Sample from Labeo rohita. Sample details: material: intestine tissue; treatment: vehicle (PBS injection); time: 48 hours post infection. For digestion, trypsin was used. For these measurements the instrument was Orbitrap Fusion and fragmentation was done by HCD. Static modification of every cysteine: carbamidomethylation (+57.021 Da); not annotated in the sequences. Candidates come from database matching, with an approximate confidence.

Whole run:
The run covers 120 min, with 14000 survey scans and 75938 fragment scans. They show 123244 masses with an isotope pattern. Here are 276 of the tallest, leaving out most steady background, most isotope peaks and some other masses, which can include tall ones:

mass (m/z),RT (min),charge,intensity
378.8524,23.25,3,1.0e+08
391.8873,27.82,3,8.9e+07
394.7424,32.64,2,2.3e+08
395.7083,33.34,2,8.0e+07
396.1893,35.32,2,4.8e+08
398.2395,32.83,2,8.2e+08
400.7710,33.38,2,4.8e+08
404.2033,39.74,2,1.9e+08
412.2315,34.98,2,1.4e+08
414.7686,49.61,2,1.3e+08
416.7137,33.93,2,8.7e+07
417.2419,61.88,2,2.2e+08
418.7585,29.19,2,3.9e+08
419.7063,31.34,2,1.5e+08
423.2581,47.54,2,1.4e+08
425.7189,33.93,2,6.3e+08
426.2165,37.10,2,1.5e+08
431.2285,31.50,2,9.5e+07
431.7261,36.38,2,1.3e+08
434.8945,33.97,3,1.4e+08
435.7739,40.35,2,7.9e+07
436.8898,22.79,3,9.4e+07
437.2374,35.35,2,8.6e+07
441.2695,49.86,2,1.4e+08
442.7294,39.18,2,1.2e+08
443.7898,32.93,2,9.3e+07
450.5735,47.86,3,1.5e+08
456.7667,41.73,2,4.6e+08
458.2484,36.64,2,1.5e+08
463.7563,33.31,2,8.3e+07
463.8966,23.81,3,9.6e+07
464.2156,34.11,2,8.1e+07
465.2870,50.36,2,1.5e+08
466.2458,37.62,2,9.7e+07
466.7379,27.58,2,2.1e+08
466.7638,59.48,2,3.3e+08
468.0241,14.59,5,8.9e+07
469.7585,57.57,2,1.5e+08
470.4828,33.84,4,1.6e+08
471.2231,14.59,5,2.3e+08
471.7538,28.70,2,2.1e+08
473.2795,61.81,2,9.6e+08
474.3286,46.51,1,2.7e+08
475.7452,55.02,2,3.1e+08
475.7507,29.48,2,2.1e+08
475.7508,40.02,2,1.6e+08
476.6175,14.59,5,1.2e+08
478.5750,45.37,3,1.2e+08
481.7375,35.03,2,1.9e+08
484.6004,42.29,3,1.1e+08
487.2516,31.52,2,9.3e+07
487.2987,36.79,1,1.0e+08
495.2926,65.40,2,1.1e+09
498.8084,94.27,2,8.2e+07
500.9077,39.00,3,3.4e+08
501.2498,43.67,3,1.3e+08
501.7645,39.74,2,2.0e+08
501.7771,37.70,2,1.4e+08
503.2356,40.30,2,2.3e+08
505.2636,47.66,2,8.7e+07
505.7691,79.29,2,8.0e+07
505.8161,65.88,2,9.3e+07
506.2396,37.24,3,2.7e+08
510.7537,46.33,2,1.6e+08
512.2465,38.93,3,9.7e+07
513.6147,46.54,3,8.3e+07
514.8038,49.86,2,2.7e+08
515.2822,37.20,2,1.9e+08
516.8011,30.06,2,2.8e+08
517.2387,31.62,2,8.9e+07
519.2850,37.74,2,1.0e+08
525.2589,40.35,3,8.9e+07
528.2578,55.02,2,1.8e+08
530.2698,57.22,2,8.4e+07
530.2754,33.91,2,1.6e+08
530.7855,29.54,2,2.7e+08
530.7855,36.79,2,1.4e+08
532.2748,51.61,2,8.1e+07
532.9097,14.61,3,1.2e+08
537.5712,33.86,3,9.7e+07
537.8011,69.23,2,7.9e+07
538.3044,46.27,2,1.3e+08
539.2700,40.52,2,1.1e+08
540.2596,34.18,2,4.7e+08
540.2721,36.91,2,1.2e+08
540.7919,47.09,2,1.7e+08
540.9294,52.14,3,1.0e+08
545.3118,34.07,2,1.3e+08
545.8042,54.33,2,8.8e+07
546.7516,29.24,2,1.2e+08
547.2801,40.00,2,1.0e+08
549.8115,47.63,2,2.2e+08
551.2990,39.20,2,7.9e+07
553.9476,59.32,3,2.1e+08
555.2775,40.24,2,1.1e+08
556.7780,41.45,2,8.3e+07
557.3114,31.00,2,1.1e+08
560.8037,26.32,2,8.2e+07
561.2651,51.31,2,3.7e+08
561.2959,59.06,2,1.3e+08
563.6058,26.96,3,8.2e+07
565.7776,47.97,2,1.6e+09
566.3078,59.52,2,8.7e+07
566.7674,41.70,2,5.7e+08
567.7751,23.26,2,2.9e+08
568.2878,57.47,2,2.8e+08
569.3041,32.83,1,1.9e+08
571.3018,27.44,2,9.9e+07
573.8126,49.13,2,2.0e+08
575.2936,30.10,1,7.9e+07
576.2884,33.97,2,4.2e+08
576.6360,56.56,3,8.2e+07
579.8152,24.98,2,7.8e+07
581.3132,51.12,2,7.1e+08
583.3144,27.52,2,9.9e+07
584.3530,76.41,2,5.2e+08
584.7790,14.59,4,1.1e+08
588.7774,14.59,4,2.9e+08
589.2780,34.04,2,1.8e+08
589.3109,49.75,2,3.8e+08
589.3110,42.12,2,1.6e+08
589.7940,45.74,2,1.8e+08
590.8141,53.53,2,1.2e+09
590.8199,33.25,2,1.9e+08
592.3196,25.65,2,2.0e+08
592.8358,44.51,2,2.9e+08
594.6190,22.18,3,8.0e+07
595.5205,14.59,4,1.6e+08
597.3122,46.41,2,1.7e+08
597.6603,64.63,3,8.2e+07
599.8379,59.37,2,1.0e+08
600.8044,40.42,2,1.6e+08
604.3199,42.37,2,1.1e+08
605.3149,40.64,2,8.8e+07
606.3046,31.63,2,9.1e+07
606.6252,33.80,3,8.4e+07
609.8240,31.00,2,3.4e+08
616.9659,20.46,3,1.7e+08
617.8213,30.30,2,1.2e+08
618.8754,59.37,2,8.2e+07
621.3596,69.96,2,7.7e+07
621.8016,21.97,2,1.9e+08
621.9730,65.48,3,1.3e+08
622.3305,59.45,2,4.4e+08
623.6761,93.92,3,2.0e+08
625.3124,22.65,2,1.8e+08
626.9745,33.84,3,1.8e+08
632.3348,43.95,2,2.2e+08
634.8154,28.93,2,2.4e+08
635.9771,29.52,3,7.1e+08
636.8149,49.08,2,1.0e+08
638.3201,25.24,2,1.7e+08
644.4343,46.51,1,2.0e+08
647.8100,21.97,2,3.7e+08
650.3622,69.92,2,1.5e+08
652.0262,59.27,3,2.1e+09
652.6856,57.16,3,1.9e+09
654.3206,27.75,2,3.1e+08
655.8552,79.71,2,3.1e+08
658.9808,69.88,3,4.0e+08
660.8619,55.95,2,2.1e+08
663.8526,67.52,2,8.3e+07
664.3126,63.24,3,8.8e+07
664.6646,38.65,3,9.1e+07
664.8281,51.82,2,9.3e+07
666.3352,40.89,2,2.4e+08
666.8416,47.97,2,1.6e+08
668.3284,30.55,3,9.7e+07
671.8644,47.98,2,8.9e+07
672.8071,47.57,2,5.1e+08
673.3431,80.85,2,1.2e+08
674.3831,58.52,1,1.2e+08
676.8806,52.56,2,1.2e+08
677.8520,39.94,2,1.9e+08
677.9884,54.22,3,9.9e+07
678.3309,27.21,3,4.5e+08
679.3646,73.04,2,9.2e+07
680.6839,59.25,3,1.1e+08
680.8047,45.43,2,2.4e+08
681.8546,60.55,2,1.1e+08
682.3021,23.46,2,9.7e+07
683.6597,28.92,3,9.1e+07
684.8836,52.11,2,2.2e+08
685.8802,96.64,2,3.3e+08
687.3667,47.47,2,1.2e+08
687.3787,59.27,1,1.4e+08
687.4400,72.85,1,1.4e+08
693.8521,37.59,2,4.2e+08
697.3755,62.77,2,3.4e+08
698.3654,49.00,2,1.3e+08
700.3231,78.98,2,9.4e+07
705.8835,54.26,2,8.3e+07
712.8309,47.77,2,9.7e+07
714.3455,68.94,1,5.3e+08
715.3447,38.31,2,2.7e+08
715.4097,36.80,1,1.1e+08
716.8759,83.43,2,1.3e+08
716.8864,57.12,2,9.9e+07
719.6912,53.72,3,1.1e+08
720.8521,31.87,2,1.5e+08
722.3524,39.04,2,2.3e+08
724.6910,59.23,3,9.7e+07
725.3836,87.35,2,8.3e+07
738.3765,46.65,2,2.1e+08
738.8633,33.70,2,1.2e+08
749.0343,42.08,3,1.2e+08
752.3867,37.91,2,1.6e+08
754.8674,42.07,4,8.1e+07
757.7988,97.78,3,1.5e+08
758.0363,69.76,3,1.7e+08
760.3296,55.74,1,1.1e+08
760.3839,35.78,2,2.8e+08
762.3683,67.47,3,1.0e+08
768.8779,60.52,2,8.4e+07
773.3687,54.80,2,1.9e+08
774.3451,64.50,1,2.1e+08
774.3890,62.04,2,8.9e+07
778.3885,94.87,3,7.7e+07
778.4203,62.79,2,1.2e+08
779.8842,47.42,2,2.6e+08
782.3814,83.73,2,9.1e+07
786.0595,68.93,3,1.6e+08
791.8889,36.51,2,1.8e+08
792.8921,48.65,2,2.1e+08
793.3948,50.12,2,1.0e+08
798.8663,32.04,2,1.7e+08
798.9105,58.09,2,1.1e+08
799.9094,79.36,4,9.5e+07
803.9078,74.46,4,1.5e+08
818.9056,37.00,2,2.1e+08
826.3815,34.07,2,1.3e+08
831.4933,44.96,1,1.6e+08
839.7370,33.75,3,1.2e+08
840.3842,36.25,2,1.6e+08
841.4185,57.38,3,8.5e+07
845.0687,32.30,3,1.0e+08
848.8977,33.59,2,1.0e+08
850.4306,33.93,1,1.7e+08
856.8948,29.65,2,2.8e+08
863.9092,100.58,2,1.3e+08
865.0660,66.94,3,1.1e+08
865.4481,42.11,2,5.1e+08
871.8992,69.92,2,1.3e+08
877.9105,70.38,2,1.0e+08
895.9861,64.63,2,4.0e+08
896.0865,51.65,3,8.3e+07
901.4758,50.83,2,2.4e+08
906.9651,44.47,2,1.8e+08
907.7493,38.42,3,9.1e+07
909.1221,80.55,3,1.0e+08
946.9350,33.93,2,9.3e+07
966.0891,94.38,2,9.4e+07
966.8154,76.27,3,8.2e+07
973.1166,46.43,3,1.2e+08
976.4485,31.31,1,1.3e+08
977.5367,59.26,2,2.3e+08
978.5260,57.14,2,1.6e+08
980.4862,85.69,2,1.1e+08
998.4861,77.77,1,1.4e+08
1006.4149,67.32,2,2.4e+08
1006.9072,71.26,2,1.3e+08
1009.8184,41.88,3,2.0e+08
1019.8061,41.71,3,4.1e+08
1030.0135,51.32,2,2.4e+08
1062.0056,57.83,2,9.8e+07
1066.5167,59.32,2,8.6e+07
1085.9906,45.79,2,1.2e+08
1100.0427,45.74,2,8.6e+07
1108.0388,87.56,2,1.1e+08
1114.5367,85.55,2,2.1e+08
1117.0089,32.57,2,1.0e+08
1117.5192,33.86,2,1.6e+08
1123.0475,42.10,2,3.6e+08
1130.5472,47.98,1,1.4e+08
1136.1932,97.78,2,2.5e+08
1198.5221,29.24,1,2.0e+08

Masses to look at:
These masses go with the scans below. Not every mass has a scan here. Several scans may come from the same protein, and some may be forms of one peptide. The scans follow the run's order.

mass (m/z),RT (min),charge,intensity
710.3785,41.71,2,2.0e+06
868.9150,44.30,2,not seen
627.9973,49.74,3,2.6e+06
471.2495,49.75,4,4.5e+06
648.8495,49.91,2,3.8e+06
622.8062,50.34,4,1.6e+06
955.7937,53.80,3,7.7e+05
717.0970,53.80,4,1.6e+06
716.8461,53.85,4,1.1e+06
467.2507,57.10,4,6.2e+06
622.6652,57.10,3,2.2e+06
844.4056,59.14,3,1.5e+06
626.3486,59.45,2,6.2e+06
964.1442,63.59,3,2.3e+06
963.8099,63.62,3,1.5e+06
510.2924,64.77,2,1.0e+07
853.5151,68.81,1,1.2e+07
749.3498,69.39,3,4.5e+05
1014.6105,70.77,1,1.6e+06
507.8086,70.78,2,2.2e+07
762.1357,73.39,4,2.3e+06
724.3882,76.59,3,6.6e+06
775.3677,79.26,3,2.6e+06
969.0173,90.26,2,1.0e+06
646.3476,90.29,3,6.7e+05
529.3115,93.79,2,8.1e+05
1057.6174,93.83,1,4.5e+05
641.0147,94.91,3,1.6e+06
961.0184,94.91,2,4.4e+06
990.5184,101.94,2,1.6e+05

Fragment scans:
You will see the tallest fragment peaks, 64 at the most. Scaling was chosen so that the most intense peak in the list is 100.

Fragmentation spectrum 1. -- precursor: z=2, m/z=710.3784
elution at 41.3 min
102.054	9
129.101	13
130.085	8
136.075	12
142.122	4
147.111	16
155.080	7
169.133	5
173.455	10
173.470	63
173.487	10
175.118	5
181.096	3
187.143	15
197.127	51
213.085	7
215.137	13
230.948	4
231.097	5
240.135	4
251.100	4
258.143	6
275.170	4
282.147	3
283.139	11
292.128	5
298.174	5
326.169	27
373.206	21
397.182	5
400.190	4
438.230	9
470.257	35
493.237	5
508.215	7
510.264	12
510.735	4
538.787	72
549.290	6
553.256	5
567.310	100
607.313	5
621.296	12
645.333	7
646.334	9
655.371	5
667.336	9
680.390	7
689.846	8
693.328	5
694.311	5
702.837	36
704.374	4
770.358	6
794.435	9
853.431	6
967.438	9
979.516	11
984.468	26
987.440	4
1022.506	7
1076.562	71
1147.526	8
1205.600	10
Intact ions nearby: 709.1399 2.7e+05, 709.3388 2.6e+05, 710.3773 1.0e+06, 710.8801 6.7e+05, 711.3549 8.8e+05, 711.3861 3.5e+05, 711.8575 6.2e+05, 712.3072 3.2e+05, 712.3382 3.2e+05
What each peak is: y1 +K (147.111); y3 +PE (373.206); y4 +P (470.257); y5 +P (567.310); y6 +L (680.390); y7 +N (794.435); y9 +GQ (979.516); y10 +P (1076.562); y10^2 (538.787); y11 +E (1205.600); b2 +LT (215.137); b8 (853.431); y1-H2O (129.101); y1-NH3 (130.085); y2-H2O (258.143); b2-H2O (197.127); b3-H2O (326.169); a2 (187.143); int. PG (155.080); int. TE-H2O (213.085); int. TE (231.097); int. PGQ (283.139); int. PGQN (397.182); int. PGQNL (510.264); int. PGQNLP (607.313); imm(E) (102.054)
Sequences that fit:
* LTEPGQNLPPPEK - confident, 99%
Source protein: Protein ERGIC-53 (H4Q32_019658, A0ABQ8LMD2)

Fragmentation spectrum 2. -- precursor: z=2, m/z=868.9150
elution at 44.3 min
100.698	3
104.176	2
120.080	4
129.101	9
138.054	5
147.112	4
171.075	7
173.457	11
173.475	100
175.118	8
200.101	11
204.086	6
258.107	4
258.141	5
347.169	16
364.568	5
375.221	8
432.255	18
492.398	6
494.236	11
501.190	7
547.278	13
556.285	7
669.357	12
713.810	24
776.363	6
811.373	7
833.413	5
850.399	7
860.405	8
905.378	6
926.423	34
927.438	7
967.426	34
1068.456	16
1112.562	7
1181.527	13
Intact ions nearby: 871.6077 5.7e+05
What each peak is: y1 +R (175.118); y4 +GVT (432.255); y5 +N(+0.98) (547.278); y8 +NED (905.378); y9 +Y (1068.456); y10 +I (1181.527); y13^2 +PCI (776.363); b5 (556.285); b6 +I (669.357); p-NH3^2 (860.405); int. GVT (258.141)
Sequences that fit:
* KGPCIIYNEDN(+0.98)GVTR - confident, 99%
Source protein: 60S ribosomal L4 (ROHU_036962, A0A498MG21)

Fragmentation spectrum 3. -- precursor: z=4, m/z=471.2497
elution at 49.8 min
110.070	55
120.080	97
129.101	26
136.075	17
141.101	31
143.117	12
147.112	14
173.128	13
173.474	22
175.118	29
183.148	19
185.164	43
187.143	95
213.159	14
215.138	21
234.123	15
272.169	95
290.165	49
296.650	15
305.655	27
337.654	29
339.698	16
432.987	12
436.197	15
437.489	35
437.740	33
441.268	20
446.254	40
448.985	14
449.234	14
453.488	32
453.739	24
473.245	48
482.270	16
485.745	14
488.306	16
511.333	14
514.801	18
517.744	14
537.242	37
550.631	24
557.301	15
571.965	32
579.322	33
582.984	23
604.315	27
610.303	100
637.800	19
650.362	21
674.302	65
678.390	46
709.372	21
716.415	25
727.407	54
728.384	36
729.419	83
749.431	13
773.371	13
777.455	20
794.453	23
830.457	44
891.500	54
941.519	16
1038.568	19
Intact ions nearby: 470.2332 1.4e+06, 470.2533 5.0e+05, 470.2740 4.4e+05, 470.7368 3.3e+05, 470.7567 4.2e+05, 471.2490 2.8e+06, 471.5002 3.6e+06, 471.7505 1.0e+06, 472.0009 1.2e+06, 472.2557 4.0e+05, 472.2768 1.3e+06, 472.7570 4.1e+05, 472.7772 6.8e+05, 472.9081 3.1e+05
What each peak is: y1 +R (175.118); y3 +NM(+15.99) (436.197); y4 +T (537.242); y5 +H (674.302); y5^2 (337.654); y6 +V (773.371); y8^2 +NF (517.744); y14^3 (571.965); y15^3 +P (604.315); y15^4 (453.488); b6 (650.362); b7 +V (749.431); y4-CH4SO (473.245); y5-CH4SO (610.303); y5-CH4SO^2 (305.655); y6-CH4SO (709.372); y8-CH4SO^2 (485.745); a2 (141.101); int. IRPD (482.270); int. PIRPD (579.322); int. PIRPDV (678.390); imm(H) (110.070); imm(F) (120.080); y15^4 isotope (453.739)
Sequences that fit:
* APIRPDVVNFVHTNM(+15.99)R - confident, 99%
Source protein: 60S ribosomal L4 (ROHU_036962, A0A498MG21)

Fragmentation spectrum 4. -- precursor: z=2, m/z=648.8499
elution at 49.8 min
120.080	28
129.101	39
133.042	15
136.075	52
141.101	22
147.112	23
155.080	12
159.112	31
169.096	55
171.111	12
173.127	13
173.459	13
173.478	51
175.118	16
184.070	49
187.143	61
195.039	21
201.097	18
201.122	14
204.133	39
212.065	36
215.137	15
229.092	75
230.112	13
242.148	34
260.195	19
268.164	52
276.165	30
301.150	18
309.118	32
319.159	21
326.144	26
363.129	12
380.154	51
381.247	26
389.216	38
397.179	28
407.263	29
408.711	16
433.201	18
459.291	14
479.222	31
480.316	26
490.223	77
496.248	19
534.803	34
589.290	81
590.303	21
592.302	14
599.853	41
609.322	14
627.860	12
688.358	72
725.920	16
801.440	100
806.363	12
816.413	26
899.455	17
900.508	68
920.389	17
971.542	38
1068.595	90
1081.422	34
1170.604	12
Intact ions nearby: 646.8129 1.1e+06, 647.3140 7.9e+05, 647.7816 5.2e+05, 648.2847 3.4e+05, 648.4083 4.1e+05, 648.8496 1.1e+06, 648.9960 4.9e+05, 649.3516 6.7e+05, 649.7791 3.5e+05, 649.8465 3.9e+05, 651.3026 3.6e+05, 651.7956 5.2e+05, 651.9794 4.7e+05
What each peak is: y1 +K (147.112); y2 +G (204.133); y3 +N(+0.98) (319.159); y4 +N (433.201); y5 +G (490.223); y6 +V (589.290); y7 +V (688.358); y8 +L (801.440); y9 +V (900.508); y10 +A (971.542); y11 +P (1068.595); y11^2 (534.803); b2 +NN (229.092); b3 +P (326.144); b4 +A (397.179); b5 +V (496.248); y1-H2O (129.101); y3-H2O (301.150); b2-NH3 (212.065); b3-NH3 (309.118); b4-NH3 (380.154); b5-NH3 (479.222); b6-NH3 (592.302); a2 (201.097); int. PA-CO (141.101); int. PA (169.096); int. AV (171.111); int. PAV (268.164); int. PAVL (381.247); int. PAVLV (480.316)
Sequences that fit:
* NNPAVLVVGNN(+0.98)GK - confident, 98%
Source protein: Protein ERGIC-53 (H4Q32_019658, A0ABQ8LMD2)

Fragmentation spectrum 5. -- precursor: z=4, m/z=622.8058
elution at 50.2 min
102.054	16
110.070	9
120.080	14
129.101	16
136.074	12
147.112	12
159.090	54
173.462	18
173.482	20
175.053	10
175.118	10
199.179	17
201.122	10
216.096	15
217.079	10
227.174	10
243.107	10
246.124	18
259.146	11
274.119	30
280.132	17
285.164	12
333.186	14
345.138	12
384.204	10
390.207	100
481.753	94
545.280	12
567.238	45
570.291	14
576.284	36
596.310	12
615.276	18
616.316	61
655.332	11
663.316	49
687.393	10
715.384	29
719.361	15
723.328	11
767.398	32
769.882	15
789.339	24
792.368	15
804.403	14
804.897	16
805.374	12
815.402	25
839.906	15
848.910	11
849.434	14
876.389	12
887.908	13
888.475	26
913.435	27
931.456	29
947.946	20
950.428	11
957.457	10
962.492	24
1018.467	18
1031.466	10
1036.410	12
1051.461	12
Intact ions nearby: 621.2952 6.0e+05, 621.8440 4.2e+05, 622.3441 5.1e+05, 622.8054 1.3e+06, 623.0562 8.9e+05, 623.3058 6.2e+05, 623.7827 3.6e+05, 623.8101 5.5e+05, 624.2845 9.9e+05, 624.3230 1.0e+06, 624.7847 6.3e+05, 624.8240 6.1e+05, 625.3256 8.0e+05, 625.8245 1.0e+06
What each peak is: y1 +R (175.118); y3 +TG (333.186); y4 +G (390.207); y5 +W (576.284); y6 +S (663.316); y9 +SAE (950.428); b2 +RQ (285.164); b4 +PY (545.280); b5 +A (616.316); b6 +V (715.384); b8 +SE (931.456); b12^2 (655.332); b13^2 +Q (719.361); b14^2 +T (769.882); b16^2 +SA (848.910); b17^2 +E (913.435); y5-NH3^2 (280.132); b16-H2O^2 (839.906); b18-H2O^2 (947.946); a6 (687.393); int. GTG (216.096); int. SE (217.079); imm(E) (102.054); imm(H) (110.070); imm(Y) (136.074); imm(W) (159.090)
Sequences that fit:
* RQPYAVSELAGHQTSAESWGTGR - confident, 99%
Source protein: 60S ribosomal L4 (ROHU_036962, A0A498MG21)

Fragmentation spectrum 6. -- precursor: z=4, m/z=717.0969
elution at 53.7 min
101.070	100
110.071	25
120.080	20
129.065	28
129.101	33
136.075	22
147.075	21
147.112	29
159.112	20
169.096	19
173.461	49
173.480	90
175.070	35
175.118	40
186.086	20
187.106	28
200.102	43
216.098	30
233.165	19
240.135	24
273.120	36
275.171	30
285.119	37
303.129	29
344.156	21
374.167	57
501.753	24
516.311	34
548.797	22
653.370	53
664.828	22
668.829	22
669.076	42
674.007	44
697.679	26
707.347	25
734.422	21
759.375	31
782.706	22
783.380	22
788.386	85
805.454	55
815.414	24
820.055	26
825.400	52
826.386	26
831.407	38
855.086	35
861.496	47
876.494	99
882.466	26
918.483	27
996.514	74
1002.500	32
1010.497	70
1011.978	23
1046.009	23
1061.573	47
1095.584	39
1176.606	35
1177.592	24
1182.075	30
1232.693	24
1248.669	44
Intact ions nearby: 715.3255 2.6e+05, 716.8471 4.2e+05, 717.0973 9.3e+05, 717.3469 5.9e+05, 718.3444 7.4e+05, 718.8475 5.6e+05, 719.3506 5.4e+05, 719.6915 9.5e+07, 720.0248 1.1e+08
What each peak is: y1 +R (175.118); y4 +EVL (516.311); y5 +H (653.370); y7 +TQ (882.466); y8 +N (996.514); y9 +V (1095.584); y17^2 (1010.497); y17^3 (674.007); y18^2 +A (1046.009); y18^3 (697.679); y20^3 +GQ (759.375); y21^2 +S (1182.075); y21^3 (788.386); b2 +SS (175.070); b3 +Q (303.129); b4 +A (374.167); b3-H2O (285.119); a2 (147.075); int. QSG (273.120); int. NTQ (344.156); imm(Q) (101.070); imm(H) (110.071)
Sequences that fit:
* SSQAQSGQAPSHEMETIVNTQHEVLR at M+1 - confident, 99%
Source protein: Protein ERGIC-53 (H4Q32_019658, A0ABQ8LMD2)

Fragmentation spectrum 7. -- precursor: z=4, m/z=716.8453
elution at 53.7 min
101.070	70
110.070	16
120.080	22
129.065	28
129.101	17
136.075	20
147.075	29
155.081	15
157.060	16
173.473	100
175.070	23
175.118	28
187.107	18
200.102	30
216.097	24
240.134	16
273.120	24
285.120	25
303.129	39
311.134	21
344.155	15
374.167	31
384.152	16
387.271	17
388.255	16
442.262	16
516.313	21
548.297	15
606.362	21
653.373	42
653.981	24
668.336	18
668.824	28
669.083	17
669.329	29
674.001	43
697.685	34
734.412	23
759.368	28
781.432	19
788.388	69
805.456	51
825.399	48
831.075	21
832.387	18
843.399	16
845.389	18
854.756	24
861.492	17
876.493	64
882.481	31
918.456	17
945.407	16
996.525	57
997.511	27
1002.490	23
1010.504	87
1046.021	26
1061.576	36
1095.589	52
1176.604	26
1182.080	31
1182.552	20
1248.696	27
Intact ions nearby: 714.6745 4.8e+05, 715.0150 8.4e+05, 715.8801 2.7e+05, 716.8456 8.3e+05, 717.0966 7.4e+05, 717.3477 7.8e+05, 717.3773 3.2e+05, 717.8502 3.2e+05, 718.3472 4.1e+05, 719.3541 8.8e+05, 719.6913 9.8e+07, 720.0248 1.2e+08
What each peak is: y1 +R (175.118); y3 +VL (387.271); y4 +E (516.313); y5 +H (653.373); y6 +Q (781.432); y7 +T (882.481); y8 +N (996.525); y9 +V (1095.589); y9^2 (548.297); y15^2 (918.456); y17^2 +PS (1010.504); y17^3 (674.001); y18^2 +A (1046.021); y18^3 (697.685); y20^3 +GQ (759.368); y21^2 +S (1182.080); y21^3 (788.388); y22^3 +Q (831.075); y23^3 +A (854.756); b2 +SS (175.070); b3 +Q (303.129); b4 +A (374.167); b9 (845.389); b2-H2O (157.060); b3-H2O (285.120); a2 (147.075); int. QA (200.102); int. SQ (216.097); int. QSG (273.120); int. NTQ (344.155); imm(Q) (101.070); imm(H) (110.070)
Sequences that fit:
* SSQAQSGQAPSHEMETIVNTQHEVLR - confident, 99%
Source protein: Protein ERGIC-53 (H4Q32_019658, A0ABQ8LMD2)

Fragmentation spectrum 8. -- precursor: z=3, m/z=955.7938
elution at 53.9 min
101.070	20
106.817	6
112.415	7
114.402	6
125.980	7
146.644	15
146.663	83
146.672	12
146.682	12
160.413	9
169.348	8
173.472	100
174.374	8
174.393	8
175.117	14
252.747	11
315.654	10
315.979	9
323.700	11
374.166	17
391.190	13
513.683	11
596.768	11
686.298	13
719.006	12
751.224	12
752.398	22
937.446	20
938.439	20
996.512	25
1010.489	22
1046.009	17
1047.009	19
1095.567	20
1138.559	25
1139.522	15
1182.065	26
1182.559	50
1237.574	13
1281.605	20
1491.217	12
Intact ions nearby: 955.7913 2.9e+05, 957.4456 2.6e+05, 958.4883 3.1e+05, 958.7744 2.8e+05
What each peak is: y1 +R (175.117); y8 (996.512); y17^2 (1010.489); y18^2 +A (1046.009); y21^2 +SGQ (1182.065); y23^2 +AQ (1281.605); b4 (374.166); y22-NH3^2 (1237.574); imm(Q) (101.070); y21^2 isotope (1182.559)
Sequences that fit:
* SSQAQSGQAPSHEMETIVNTQHEVLR at M+1 - probable, 90%
Source protein: Protein ERGIC-53 (H4Q32_019658, A0ABQ8LMD2)

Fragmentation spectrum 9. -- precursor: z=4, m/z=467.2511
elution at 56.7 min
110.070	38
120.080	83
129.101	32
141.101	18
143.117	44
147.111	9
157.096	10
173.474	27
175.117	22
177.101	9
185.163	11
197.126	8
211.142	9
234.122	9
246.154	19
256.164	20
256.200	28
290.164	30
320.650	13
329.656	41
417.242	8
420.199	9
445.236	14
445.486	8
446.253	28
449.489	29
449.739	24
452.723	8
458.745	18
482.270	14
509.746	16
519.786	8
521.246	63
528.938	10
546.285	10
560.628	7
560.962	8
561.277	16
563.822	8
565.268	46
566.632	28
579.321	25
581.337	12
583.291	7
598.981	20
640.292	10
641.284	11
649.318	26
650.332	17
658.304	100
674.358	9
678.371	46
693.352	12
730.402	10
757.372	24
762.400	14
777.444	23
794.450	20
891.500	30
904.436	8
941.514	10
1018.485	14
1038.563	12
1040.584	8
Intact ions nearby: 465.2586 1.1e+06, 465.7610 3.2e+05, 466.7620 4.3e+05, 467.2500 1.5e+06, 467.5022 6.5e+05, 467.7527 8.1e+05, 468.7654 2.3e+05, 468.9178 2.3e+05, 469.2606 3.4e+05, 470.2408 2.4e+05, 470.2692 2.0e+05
Against scan 3, the neutral mass is about 15.99 Da lighter. Recurring here: scan 3's y1. Moved by the same mass, divided by the ion's charge: that scan's y3 to 420.199, y4 to 521.246, y5 to 658.304, y5^2 to 329.656, y6 to 757.372.
What each peak is: y1 +R (175.117); y3 +NM (420.199); y4 +T (521.246); y5 +H (658.304); y5^2 (329.656); y6 +V (757.372); y7 +F (904.436); y7^2 (452.723); y8 +N (1018.485); y8^2 (509.746); y13^3 (528.938); y14^3 +I (566.632); y15^3 +P (598.981); y15^4 (449.489); y5-H2O (640.292); y5-H2O^2 (320.650); a2 (141.101); int. PI (211.142); int. IRPD (482.270); int. PIRPD (579.321); imm(H) (110.070); imm(F) (120.080); y15^4 isotope (449.739)
Sequences that fit:
* APIRPDVVNFVHTNMR - confident, 99%
Source protein: 60S ribosomal L4 (ROHU_036962, A0A498MG21)

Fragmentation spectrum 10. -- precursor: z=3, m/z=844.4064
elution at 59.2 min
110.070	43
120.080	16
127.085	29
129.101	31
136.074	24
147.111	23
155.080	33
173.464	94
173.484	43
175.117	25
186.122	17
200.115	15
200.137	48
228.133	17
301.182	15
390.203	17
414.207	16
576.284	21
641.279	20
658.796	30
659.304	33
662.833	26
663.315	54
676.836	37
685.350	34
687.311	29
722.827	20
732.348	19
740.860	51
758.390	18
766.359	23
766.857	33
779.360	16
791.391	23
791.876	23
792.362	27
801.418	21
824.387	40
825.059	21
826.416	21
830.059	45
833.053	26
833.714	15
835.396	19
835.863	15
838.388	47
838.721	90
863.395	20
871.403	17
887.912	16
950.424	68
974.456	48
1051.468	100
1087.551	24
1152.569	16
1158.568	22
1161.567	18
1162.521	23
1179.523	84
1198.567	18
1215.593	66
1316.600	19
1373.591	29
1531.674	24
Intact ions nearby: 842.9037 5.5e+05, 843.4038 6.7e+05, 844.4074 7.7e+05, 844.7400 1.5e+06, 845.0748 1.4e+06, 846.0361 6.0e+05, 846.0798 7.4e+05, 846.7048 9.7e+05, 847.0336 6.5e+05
What each peak is: y1 +R (175.117); y4 +GTG (390.203); y5 +W (576.284); y6 +S (663.315); y7 +E (792.362); y8 +A (863.395); y9 +S (950.424); y10 +T (1051.468); y11 +Q (1179.523); y12 +H (1316.600); y12^2 (658.796); y13 +G (1373.591); y13^2 (687.311); y14^2 +A (722.827); y15^2 +L (779.360); b1 +(+43.01)-R (200.115); b6 (758.390); b8 +SE (974.456); b9 +L (1087.551); b10 +A (1158.568); b11 +G (1215.593); b12^2 +H (676.836); b13^2 +Q (740.860); b14^2 +T (791.391); y11-NH3 (1162.521); y16-NH3^2 (835.396); b7-H2O^2 (414.207); b11-NH3 (1198.567); b13-NH3^2 (732.348); p-H2O^3 (838.388); p-NH3^3 (838.721); imm(H) (110.070); imm(Y) (136.074)
Sequences that fit:
* (+43.01)-RQPYAVSELAGHQTSAESWGTGR - unlikely, 35%
Source protein: 60S ribosomal L4 (ROHU_036962, A0A498MG21), if the peptide is right

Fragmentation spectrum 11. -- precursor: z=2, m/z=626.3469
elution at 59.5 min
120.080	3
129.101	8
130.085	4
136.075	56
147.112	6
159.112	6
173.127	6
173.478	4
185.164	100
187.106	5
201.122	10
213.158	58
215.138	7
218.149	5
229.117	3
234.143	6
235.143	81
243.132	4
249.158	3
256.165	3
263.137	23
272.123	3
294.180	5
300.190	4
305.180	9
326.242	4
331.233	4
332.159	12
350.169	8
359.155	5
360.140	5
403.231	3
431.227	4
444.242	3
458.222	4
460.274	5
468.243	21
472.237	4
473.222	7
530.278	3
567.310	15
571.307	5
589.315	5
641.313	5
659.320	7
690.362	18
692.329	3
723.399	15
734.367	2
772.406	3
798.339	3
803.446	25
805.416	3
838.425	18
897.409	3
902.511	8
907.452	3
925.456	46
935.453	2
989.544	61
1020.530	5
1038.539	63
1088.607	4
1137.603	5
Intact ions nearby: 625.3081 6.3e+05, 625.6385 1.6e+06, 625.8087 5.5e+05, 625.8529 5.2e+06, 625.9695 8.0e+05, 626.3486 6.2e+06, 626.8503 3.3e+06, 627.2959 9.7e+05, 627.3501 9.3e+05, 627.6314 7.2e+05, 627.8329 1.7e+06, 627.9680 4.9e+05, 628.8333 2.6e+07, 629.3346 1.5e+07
What each peak is: y1 +K (147.112); y2 +A (218.149); y3 +I (331.233); y4 +E (460.274); y5 +E (589.315); y6 +T (690.362); y7 +I (803.446); y8 +V (902.511); y9 +S (989.544); y10 +V (1088.607); b2 +YV (263.137); b3 +S (350.169); y1-H2O (129.101); y1-NH3 (130.085); y2-NH3 (201.122); y5-H2O (571.307); b3-H2O (332.159); b4-H2O (431.227); a2 (235.143); int. VS-CO (159.112); int. VS (187.106); int. IT (215.138); int. EI (243.132); int. SVI (300.190); int. TEE (360.140); int. ITEE (473.222); imm(Y) (136.075)
Sequences that fit:
* YVSVITEEIAK - confident, 99%
Source protein: Protein ERGIC-53 (H4Q32_019658, A0ABQ8LMD2)
Looks chimeric with: LVLSDGVVYASK [z=2] - b2 (213.158); y2 (234.143); y3 (305.180); b3 (326.242); y4 (468.243); y5 (567.310); y7 (723.399); y8 (838.425); y9 (925.456); y10 (1038.539); y11 (1137.603)

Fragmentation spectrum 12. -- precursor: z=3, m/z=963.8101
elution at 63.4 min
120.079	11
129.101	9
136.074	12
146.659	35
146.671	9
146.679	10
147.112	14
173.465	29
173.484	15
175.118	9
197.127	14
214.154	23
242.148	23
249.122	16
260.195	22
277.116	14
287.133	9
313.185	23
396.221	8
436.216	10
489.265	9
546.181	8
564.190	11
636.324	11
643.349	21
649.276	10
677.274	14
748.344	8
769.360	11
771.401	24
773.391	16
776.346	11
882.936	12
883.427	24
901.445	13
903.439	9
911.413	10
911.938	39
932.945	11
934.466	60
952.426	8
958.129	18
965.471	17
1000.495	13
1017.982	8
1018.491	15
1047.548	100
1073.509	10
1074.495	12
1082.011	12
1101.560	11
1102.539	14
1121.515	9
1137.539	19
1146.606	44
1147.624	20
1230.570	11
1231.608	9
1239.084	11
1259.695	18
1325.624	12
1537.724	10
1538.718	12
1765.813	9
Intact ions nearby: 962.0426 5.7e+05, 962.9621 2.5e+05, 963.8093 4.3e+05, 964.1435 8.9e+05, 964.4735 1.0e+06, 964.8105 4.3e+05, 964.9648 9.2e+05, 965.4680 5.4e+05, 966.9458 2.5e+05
What each peak is: y1 +K (147.112); y2 +I (260.195); y4 +ND (489.265); y5 +F (636.324); y6 +H (773.391); y7 +Q (901.445); y8 +V (1000.495); y9 +T (1101.560); y13 (1537.724); y13^2 (769.360); y16^2 +GGL (882.936); y19^2 +GNV (1017.982); y20^2 +Q (1082.011); b2 +QL (242.148); b3 +A (313.185); y1-H2O (129.101); y7-H2O (883.427); y20-NH3^2 (1073.509); y21-NH3^2 (1137.539); b4-H2O (396.221); a2 (214.154); p-NH3^3 (958.129); int. TGQ (287.133); imm(F) (120.079); imm(Y) (136.074); y19^2 isotope (1018.491); y13 isotope (1538.718)
Sequences that fit:
* QLATGQQQGNVGGLGSYETVQHFNDIK - confident, 99%
Source protein: Protein ERGIC-53 (H4Q32_019658, A0ABQ8LMD2)

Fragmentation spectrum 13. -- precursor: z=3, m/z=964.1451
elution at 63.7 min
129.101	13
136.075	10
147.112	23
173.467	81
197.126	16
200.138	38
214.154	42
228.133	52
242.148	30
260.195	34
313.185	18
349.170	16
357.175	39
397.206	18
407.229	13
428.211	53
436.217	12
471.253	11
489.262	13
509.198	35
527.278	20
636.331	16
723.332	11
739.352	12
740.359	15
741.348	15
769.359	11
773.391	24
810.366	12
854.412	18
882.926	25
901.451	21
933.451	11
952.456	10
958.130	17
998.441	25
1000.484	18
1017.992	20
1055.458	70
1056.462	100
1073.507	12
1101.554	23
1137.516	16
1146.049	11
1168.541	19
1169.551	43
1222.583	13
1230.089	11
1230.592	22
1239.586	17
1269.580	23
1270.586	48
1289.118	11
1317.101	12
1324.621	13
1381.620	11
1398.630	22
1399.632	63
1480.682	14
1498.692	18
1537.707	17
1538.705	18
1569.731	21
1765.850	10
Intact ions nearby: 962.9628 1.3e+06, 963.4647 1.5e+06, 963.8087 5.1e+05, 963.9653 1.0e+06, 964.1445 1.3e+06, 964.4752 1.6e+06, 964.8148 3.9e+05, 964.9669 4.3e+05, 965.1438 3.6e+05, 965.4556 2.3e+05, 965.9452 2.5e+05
What each peak is: y1 +K (147.112); y2 +I (260.195); y4 +ND (489.262); y5 +F (636.331); y6 +H (773.391); y7 +Q (901.451); y9 +TV (1101.554); y10 +E (1230.592); y12 +SY (1480.682); y13 +G (1537.707); y13^2 (769.359); y15^2 +GL (854.412); y16^2 +G (882.926); y19^2 +GNV (1017.992); y21^2 +QQ (1146.049); y24^2 +TGQ (1289.118); y25^2 +A (1324.621); b2 +QL (242.148); b3 +A (313.185); b5 +TG (471.253); b13 (1239.586); y1-H2O (129.101); y20-NH3^2 (1073.507); y21-NH3^2 (1137.516); y23-NH3^2 (1230.089); b4-NH3 (397.206); b13-NH3 (1222.583); a2 (214.154); p-NH3^3 (958.130); int. GGL (228.133); imm(Y) (136.075); y13 isotope (1538.705)
Sequences that fit:
* QLATGQQQGNVGGLGSYETVQHFNDIK at M+1 - confident, 99%
Source protein: Protein ERGIC-53 (H4Q32_019658, A0ABQ8LMD2)

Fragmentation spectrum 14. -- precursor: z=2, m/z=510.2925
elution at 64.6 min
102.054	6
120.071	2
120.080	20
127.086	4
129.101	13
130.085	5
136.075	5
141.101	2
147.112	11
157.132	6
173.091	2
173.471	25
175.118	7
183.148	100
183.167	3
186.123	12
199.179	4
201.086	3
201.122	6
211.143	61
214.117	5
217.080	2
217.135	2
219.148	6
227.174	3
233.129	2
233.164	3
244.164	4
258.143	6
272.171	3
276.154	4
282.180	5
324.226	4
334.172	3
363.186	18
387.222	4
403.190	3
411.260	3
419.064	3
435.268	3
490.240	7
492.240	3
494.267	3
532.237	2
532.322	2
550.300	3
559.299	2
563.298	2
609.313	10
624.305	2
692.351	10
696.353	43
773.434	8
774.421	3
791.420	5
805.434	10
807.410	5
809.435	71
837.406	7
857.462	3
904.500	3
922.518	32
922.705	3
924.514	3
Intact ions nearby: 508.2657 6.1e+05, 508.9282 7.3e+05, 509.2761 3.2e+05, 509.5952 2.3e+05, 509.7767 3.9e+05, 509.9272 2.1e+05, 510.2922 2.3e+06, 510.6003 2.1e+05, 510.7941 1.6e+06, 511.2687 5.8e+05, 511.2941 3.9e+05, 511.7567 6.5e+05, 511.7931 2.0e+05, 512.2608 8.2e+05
What each peak is: y1 +K (147.112); y2 +E (276.154); y3 +S (363.186); y6 +SVF (696.353); y7 +I (809.435); y8 +L (922.518); b2 +PL (211.143); b3 +I (324.226); b4 +S (411.260); y1-H2O (129.101); y1-NH3 (130.085); y2-H2O (258.143); y4-H2O (492.240); y7-H2O (791.420); y8-H2O (904.500); a2 (183.148); int. LI-CO (199.179); int. IS (201.122); int. SE (217.080); int. LI (227.174); int. SVF (334.172); imm(E) (102.054); imm(F) (120.080)
Sequences that fit:
* PLISVFSEK - confident, 99%
Source protein: 60S ribosomal L4 (ROHU_036962, A0A498MG21)

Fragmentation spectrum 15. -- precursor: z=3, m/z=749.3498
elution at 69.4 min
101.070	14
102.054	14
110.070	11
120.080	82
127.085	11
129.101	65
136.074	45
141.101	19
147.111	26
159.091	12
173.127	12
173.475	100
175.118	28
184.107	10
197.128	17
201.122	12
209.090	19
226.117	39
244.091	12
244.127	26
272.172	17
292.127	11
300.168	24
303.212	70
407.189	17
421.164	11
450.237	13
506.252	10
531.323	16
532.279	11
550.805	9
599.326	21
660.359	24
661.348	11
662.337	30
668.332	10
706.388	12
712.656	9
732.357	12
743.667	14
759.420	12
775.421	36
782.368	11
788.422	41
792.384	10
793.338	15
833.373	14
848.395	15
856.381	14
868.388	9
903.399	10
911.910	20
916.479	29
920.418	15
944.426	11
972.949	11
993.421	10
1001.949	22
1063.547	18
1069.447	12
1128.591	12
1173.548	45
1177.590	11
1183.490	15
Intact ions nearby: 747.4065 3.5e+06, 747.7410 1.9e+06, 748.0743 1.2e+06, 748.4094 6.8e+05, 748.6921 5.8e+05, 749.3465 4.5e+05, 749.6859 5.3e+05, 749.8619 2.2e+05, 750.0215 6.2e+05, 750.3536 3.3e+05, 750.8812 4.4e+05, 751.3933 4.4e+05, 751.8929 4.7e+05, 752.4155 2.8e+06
What each peak is: y1 +R (175.118); y2 +K (303.212); y4 +LD (531.323); y5 +E (660.359); y6 +Q (788.422); y7 +Q (916.479); y8 +F (1063.547); y8^2 (532.279); y9 +N (1177.590); y14^2 (920.418); y15^2 +Y (1001.949); b2 +DK (244.127); b3 +Y (407.189); b6 +QEE (793.338); b8 +FE (1069.447); b9 +N (1183.490); y14-NH3^2 (911.910); b2-H2O (226.117); p-NH3^3 (743.667); int. EN (244.091); int. YQ (292.127); imm(Q) (101.070); imm(E) (102.054); imm(F) (120.080); imm(Y) (136.074)
Sequences that fit:
* DKYQEEFENFQQELDKR - confident, 99%
Source protein: Protein ERGIC-53 (H4Q32_019658, A0ABQ8LMD2)

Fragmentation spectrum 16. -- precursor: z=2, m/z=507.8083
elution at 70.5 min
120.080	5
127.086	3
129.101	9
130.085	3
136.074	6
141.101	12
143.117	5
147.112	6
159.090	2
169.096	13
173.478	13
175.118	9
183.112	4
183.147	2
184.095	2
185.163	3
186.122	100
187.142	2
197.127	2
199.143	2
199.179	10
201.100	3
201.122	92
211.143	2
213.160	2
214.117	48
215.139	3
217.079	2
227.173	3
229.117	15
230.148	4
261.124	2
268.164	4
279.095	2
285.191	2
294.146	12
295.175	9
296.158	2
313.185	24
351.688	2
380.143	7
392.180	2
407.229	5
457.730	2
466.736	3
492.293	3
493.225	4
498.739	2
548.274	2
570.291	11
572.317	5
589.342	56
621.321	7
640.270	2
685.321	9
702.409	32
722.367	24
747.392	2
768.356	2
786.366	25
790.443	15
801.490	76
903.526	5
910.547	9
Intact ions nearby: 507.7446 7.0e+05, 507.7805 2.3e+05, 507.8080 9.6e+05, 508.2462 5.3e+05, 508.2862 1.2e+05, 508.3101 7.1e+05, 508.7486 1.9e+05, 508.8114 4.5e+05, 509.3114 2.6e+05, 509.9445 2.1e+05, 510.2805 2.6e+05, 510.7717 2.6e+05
What each peak is: y1 +R (175.118); y4 +AVF (492.293); y5 +P (589.342); y5^2 (295.175); y7 +VL (801.490); b2 +NV (214.117); b3 +V (313.185); y5-NH3 (572.317); b3-NH3 (296.158); a2 (186.122); a3 (285.191); int. PA-CO (141.101); int. PA (169.096); int. LP-CO (183.147); int. VL-CO (185.163); int. VV (199.143); int. LP (211.143); int. VL (213.160); int. PAV (268.164); imm(F) (120.080)
Sequences that fit:
* NVVLPAVFR - probable, 95%
Source protein: 60S ribosomal L4 (ROHU_036962, A0A498MG21)

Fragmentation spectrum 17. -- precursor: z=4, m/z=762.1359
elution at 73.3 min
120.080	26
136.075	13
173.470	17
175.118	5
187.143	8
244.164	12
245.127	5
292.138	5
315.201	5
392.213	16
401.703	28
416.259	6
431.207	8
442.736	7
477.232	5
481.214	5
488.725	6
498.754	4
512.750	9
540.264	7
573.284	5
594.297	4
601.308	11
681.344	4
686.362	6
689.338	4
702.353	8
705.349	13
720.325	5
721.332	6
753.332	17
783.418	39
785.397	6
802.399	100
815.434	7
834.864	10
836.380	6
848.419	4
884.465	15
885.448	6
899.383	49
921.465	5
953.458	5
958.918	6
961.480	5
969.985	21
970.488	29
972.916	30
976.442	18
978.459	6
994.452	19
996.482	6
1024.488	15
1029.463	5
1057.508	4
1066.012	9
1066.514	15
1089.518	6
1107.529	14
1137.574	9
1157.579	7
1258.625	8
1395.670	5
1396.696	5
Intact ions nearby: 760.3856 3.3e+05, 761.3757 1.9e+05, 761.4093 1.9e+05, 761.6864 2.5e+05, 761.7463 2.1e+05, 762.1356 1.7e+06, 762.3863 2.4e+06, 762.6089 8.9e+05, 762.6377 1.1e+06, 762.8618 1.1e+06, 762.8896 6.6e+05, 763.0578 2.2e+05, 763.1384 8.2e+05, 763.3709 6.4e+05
What each peak is: y1 +R (175.118); y3 +QI (416.259); y6 +SSD (705.349); y7 +P (802.399); y7^2 (401.703); y11 (1157.579); y12 +T (1258.625); y13 +H (1395.670); y16^2 +FWI (921.465); y17^2 +P (969.985); b3 +GPH (292.138); b8 (836.380); b10 +GT (994.452); b11 +I (1107.529); b20^2 (1066.012); y13-H2O^2 (689.338); y17-NH3^2 (961.480); b10-H2O (976.442); b10-H2O^2 (488.725); b11-H2O (1089.518); b20-NH3^2 (1057.508); int. PF (245.127); int. PFW (431.207); int. PFWIH (681.344); imm(F) (120.080); y17^2 isotope (970.488); b20^2 isotope (1066.514)
Sequences that fit:
* GPHLTQSDGTIPFWIHTGNAIPSSDQIR - probable, 90%
Source protein: Protein ERGIC-53 (H4Q32_019658, A0ABQ8LMD2)

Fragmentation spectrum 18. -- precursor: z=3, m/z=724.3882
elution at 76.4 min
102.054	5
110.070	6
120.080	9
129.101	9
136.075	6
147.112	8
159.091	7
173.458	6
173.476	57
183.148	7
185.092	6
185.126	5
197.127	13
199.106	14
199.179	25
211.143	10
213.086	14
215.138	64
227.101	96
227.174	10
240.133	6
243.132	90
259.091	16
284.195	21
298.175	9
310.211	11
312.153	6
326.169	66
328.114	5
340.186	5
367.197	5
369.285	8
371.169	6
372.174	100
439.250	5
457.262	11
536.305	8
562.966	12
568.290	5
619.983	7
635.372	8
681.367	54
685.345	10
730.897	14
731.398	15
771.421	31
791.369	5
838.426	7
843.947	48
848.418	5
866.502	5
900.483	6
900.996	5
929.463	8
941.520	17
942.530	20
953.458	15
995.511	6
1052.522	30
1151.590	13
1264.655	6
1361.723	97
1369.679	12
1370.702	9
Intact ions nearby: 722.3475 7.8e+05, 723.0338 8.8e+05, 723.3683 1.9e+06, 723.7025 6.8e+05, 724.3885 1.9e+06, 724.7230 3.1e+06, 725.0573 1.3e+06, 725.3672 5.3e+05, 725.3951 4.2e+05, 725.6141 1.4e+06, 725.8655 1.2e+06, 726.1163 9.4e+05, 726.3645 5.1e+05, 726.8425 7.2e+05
What each peak is: y1 +K (147.112); y3 +GY (367.197); y7 (838.426); y8 +D (953.458); y9 +V (1052.522); y10 +V (1151.590); y11 +L (1264.655); y12 +P (1361.723); y12^2 (681.367); y13^2 +V (730.897); y15^2 +PE (843.947); y16^2 +I (900.483); b2 +IE (243.132); b3 +E (372.174); y1-H2O (129.101); a2 (215.138); int. IP-CO (183.148); int. VP (197.127); int. PE-CO (199.106); int. IP (211.143); int. PE (227.101); int. EE (259.091); int. VPL (310.211); int. PEV (326.169); int. EIP (340.186); int. IPEV (439.250); int. PEVPL (536.305); int. PEVPLV (635.372); imm(E) (102.054); imm(Y) (136.075); y13^2 isotope (731.398)
Sequences that fit:
* IEEIPEVPLVVDDKVEGYK - confident, 99%
Source protein: 60S ribosomal L4 (ROHU_036962, A0A498MG21)

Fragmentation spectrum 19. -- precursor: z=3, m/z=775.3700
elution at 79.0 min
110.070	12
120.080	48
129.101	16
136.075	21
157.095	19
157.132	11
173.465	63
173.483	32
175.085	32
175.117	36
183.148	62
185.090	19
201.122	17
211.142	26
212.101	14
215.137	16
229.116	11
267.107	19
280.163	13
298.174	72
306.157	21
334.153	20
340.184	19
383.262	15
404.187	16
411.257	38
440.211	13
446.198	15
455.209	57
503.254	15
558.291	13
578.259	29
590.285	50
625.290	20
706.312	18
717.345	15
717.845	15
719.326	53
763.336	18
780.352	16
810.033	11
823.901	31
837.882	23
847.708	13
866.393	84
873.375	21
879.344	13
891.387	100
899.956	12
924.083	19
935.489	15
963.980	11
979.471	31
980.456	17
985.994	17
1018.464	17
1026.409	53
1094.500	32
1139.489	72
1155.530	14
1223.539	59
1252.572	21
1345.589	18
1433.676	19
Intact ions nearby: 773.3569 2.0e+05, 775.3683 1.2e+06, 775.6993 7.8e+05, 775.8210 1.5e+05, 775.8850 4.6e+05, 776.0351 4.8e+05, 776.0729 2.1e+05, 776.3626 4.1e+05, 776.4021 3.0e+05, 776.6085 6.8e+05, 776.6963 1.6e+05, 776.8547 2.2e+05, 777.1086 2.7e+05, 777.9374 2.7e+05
What each peak is: y1 +R (175.117); y3 +ND (404.187); y4 +V (503.254); y5 +S (590.285); y6 +E (719.326); y7 +F (866.393); y8 +L (979.471); y9 +D (1094.500); y10 +E (1223.539); y12 +PI (1433.676); y12^2 (717.345); b2 +EH (267.107); b5 +PDV (578.259); b6 +Q (706.312); b7 +G (763.336); b8 +Q (891.387); b8^2 (446.198); b12 (1345.589); b8-H2O (873.375); int. PI-CO (183.148); int. DL-CO (201.122); int. PI (211.142); int. DL (229.116); int. PIE (340.184); int. PDVQ (440.211); int. PIED (455.209); int. PDVQGQ (625.290); imm(H) (110.070); imm(F) (120.080); y12^2 isotope (717.845)
Sequences that fit:
* EHPDVQGQPIEDLFESVNDR - probable, 90%
Source protein: Protein ERGIC-53 (H4Q32_019658, A0ABQ8LMD2)

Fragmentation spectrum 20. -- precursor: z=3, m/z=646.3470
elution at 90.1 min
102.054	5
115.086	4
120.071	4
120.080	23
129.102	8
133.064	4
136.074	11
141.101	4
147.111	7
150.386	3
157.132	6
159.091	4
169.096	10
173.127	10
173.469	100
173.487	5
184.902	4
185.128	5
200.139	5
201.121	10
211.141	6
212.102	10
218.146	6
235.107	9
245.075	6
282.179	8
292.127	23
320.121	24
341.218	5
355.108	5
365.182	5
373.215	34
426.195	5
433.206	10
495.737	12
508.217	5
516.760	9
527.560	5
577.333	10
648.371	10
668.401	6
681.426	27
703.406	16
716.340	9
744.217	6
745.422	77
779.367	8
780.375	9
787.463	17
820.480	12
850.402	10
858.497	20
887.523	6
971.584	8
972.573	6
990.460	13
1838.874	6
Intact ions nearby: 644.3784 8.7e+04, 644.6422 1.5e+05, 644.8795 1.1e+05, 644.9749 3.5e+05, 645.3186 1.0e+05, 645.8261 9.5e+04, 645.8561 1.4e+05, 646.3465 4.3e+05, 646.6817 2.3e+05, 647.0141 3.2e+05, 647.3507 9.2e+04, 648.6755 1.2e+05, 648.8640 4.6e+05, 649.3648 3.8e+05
What each peak is: y1 +K (147.111); y2 +A (218.146); y3 +M(+15.99) (365.182); y5 +LV (577.333); y6 +A (648.371); y7 +P (745.422); y7^2 (373.215); y8 +L (858.497); b2 +YA (235.107); b4 +IC (508.217); b7 +SAL (779.367); b8 +A (850.402); y1-H2O (129.102); y2-H2O (200.139); y2-NH3 (201.121); y7-CH4SO (681.426); b10-H2O (990.460); int. ALP (282.179); imm(Y) (136.074)
Sequences that fit:
* YAICSALAASALPALVM(+15.99)AK - confident, 99%
Source protein: 60S ribosomal L4 (ROHU_036962, A0A498MG21)

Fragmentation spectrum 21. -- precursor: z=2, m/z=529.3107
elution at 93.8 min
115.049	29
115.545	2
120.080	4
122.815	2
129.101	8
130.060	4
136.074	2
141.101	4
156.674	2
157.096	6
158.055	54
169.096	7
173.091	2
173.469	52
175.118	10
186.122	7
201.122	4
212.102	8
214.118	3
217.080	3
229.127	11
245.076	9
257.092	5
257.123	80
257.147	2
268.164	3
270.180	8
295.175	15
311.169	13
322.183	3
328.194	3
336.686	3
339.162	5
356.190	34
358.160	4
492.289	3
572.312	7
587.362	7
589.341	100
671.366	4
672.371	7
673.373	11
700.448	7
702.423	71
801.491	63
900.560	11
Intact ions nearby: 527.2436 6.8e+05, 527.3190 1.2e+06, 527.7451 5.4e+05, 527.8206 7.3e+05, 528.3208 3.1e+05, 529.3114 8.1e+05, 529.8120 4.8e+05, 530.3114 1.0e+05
Compared with scan 16, this peptide measures about 43.00 Da heavier. The peaks in common include scan 16's y1, y4, y5, y5^2 and y7. Moved by the same mass: scan 16's b2 to 257.123, b3 to 356.190.
What each peak is: y1 +R (175.118); y2 +F (322.183); y4 +AV (492.289); y5 +P (589.341); y5^2 (295.175); y6 +L (702.423); y7 +V (801.491); y8 +V (900.560); b1 +(+43.01)-N (158.055); b2 +V (257.123); b3 +V (356.190); y5-NH3 (572.312); b3-NH3 (339.162); a1 (130.060); a2 (229.127); a3 (328.194); int. PA-CO (141.101); int. PA (169.096); int. PAV (268.164); imm(F) (120.080)
Sequences that fit:
* (+43.01)-NVVLPAVFR - probable, 85%
Source protein: 60S ribosomal L4 (ROHU_036962, A0A498MG21)

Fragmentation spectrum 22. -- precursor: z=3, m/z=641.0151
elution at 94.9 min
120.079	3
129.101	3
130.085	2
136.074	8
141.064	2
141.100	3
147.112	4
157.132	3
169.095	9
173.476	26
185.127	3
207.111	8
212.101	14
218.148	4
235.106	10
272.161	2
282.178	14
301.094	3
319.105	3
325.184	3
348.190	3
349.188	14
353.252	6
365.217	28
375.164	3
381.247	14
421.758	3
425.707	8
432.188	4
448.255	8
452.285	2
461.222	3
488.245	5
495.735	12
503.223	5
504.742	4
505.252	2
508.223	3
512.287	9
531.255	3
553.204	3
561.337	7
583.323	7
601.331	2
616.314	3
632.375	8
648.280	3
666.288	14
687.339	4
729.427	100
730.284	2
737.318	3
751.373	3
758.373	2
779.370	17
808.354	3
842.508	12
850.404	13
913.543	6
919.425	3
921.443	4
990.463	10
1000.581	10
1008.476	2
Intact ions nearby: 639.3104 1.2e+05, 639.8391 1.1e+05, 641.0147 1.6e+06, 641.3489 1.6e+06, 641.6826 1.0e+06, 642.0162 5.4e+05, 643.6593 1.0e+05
Compared with scan 20, the neutral mass is about 16.00 Da lighter. The peaks in common include that scan's b2, b4, b7, b8, y1 and y2. Shifted by that mass, divided by the ion's charge: that scan's y3 to 349.188, y5 to 561.337, y6 to 632.375, y7 to 729.427, y7^2 to 365.217.
What each peak is: y1 +K (147.112); y2 +A (218.148); y3 +M (349.188); y4 +V (448.255); y5 +L (561.337); y6 +A (632.375); y7 +P (729.427); y7^2 (365.217); y8 +L (842.508); y8^2 (421.758); y9 +A (913.543); y10 +S (1000.581); b2 +YA (235.106); b3 +I (348.190); b4 +C (508.223); b6 +SA (666.288); b7 +L (779.370); b8 +A (850.404); b9 +A (921.443); b10 +S (1008.476); y1-H2O (129.101); y1-NH3 (130.085); b6-H2O (648.280); b10-H2O (990.463); a2 (207.111); a7 (751.373); int. PA-CO (141.100); int. AI-CO (157.132); int. PA (169.095); int. AI (185.127); int. SAL (272.161); int. ALP (282.178); int. CSA-H2O (301.094); int. CSA (319.105); int. PALV (381.247); int. AICS (432.188); int. PALVM (512.287); int. PALVMA (583.323); imm(Y) (136.074)
Sequences that fit:
* YAICSALAASALPALVMAK - confident, 99%
Source protein: 60S ribosomal L4 (ROHU_036962, A0A498MG21)

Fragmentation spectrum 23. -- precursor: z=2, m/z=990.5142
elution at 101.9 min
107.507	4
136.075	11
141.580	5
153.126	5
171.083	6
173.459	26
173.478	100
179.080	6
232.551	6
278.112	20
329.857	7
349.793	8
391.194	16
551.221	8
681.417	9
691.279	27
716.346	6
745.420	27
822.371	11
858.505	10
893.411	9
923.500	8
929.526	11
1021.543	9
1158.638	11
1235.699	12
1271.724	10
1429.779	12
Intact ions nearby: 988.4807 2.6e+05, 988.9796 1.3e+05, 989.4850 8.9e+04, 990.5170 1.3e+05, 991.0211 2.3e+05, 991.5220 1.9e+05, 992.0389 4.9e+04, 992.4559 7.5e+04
What each peak is: y7 (745.420); y8 +L (858.505); y12 (1158.638); y13 +L (1271.724); y15 +SA (1429.779); b2 +(+43.01)-YA (278.112); b3 +I (391.194); b4 +C (551.221); b7 +SAL (822.371); b8 +A (893.411); b6-H2O (691.279); a1 (179.080); imm(Y) (136.075)
Sequences that fit:
* (+43.01)-YAICSALAASALPALVM(+15.99)AK - unlikely, 30%
* (+43.01)-YAICSALAASALP(+15.99)ALVMAK - unlikely, 10%
These differ only in where the modification sits.
Source protein: 60S ribosomal L4 (ROHU_036962, A0A498MG21), if the peptide is right

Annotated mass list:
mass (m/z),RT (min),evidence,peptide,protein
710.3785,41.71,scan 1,LTEPGQNLPPPEK,Protein ERGIC-53 (A0ABQ8LMD2)
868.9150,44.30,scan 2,KGPCIIYNEDN(+0.98)GVTR,60S ribosomal L4 (A0A498MG21)
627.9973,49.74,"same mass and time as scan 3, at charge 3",APIRPDVVNFVHTNM(+15.99)R,60S ribosomal L4 (A0A498MG21)
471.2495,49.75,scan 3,APIRPDVVNFVHTNM(+15.99)R,60S ribosomal L4 (A0A498MG21)
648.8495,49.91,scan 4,NNPAVLVVGNN(+0.98)GK,Protein ERGIC-53 (A0ABQ8LMD2)
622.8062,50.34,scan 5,RQPYAVSELAGHQTSAESWGTGR,60S ribosomal L4 (A0A498MG21)
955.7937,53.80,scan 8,SSQAQSGQAPSHEMETIVNTQHEVLR at M+1,Protein ERGIC-53 (A0ABQ8LMD2)
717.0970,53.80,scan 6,SSQAQSGQAPSHEMETIVNTQHEVLR at M+1,Protein ERGIC-53 (A0ABQ8LMD2)
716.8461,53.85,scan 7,SSQAQSGQAPSHEMETIVNTQHEVLR,Protein ERGIC-53 (A0ABQ8LMD2)
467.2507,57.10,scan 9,APIRPDVVNFVHTNMR,60S ribosomal L4 (A0A498MG21)
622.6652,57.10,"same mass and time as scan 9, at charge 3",APIRPDVVNFVHTNMR,60S ribosomal L4 (A0A498MG21)
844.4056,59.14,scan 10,(+43.01)-RQPYAVSELAGHQTSAESWGTGR (only a guess),"60S ribosomal L4 (A0A498MG21), if the peptide is right"
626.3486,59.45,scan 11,YVSVITEEIAK,Protein ERGIC-53 (A0ABQ8LMD2)
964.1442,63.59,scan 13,QLATGQQQGNVGGLGSYETVQHFNDIK at M+1,Protein ERGIC-53 (A0ABQ8LMD2)
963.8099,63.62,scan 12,QLATGQQQGNVGGLGSYETVQHFNDIK,Protein ERGIC-53 (A0ABQ8LMD2)
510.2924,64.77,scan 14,PLISVFSEK,60S ribosomal L4 (A0A498MG21)
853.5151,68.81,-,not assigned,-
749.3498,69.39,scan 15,DKYQEEFENFQQELDKR,Protein ERGIC-53 (A0ABQ8LMD2)
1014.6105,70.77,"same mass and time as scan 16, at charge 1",NVVLPAVFR,60S ribosomal L4 (A0A498MG21)
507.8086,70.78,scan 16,NVVLPAVFR,60S ribosomal L4 (A0A498MG21)
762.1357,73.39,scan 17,GPHLTQSDGTIPFWIHTGNAIPSSDQIR,Protein ERGIC-53 (A0ABQ8LMD2)
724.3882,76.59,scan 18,IEEIPEVPLVVDDKVEGYK,60S ribosomal L4 (A0A498MG21)
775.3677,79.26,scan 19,EHPDVQGQPIEDLFESVNDR,Protein ERGIC-53 (A0ABQ8LMD2)
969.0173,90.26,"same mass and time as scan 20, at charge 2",YAICSALAASALPALVM(+15.99)AK,60S ribosomal L4 (A0A498MG21)
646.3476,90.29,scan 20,YAICSALAASALPALVM(+15.99)AK,60S ribosomal L4 (A0A498MG21)
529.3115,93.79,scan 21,(+43.01)-NVVLPAVFR,60S ribosomal L4 (A0A498MG21)
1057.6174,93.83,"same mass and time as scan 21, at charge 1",(+43.01)-NVVLPAVFR,60S ribosomal L4 (A0A498MG21)
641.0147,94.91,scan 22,YAICSALAASALPALVMAK,60S ribosomal L4 (A0A498MG21)
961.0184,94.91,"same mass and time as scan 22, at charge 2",YAICSALAASALPALVMAK,60S ribosomal L4 (A0A498MG21)
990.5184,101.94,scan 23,(+43.01)-YAICSALAASALPALVM(+15.99)AK (only a guess),"60S ribosomal L4 (A0A498MG21), if the peptide is right"

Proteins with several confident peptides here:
- Scans 1, 4, 6, 7, 8, 11, 12, 13, 15, 17 and 19: 8 peptides of Protein ERGIC-53 (H4Q32_019658, A0ABQ8LMD2). These scans cover residues 74-101, 181-193, 275-287, 295-311, 318-337, 370-380, 382-407 and 422-448 of its 518 residues.
- Scans 2, 3, 5, 9, 14, 16, 18, 20, 21 and 22: 7 peptides of 60S ribosomal L4 (ROHU_036962, A0A498MG21). These scans cover residues 6-14, 21-45, 49-71, 122-140, 144-162 and 205-219 of its 375 residues. Scans 10 and 23 may belong here too.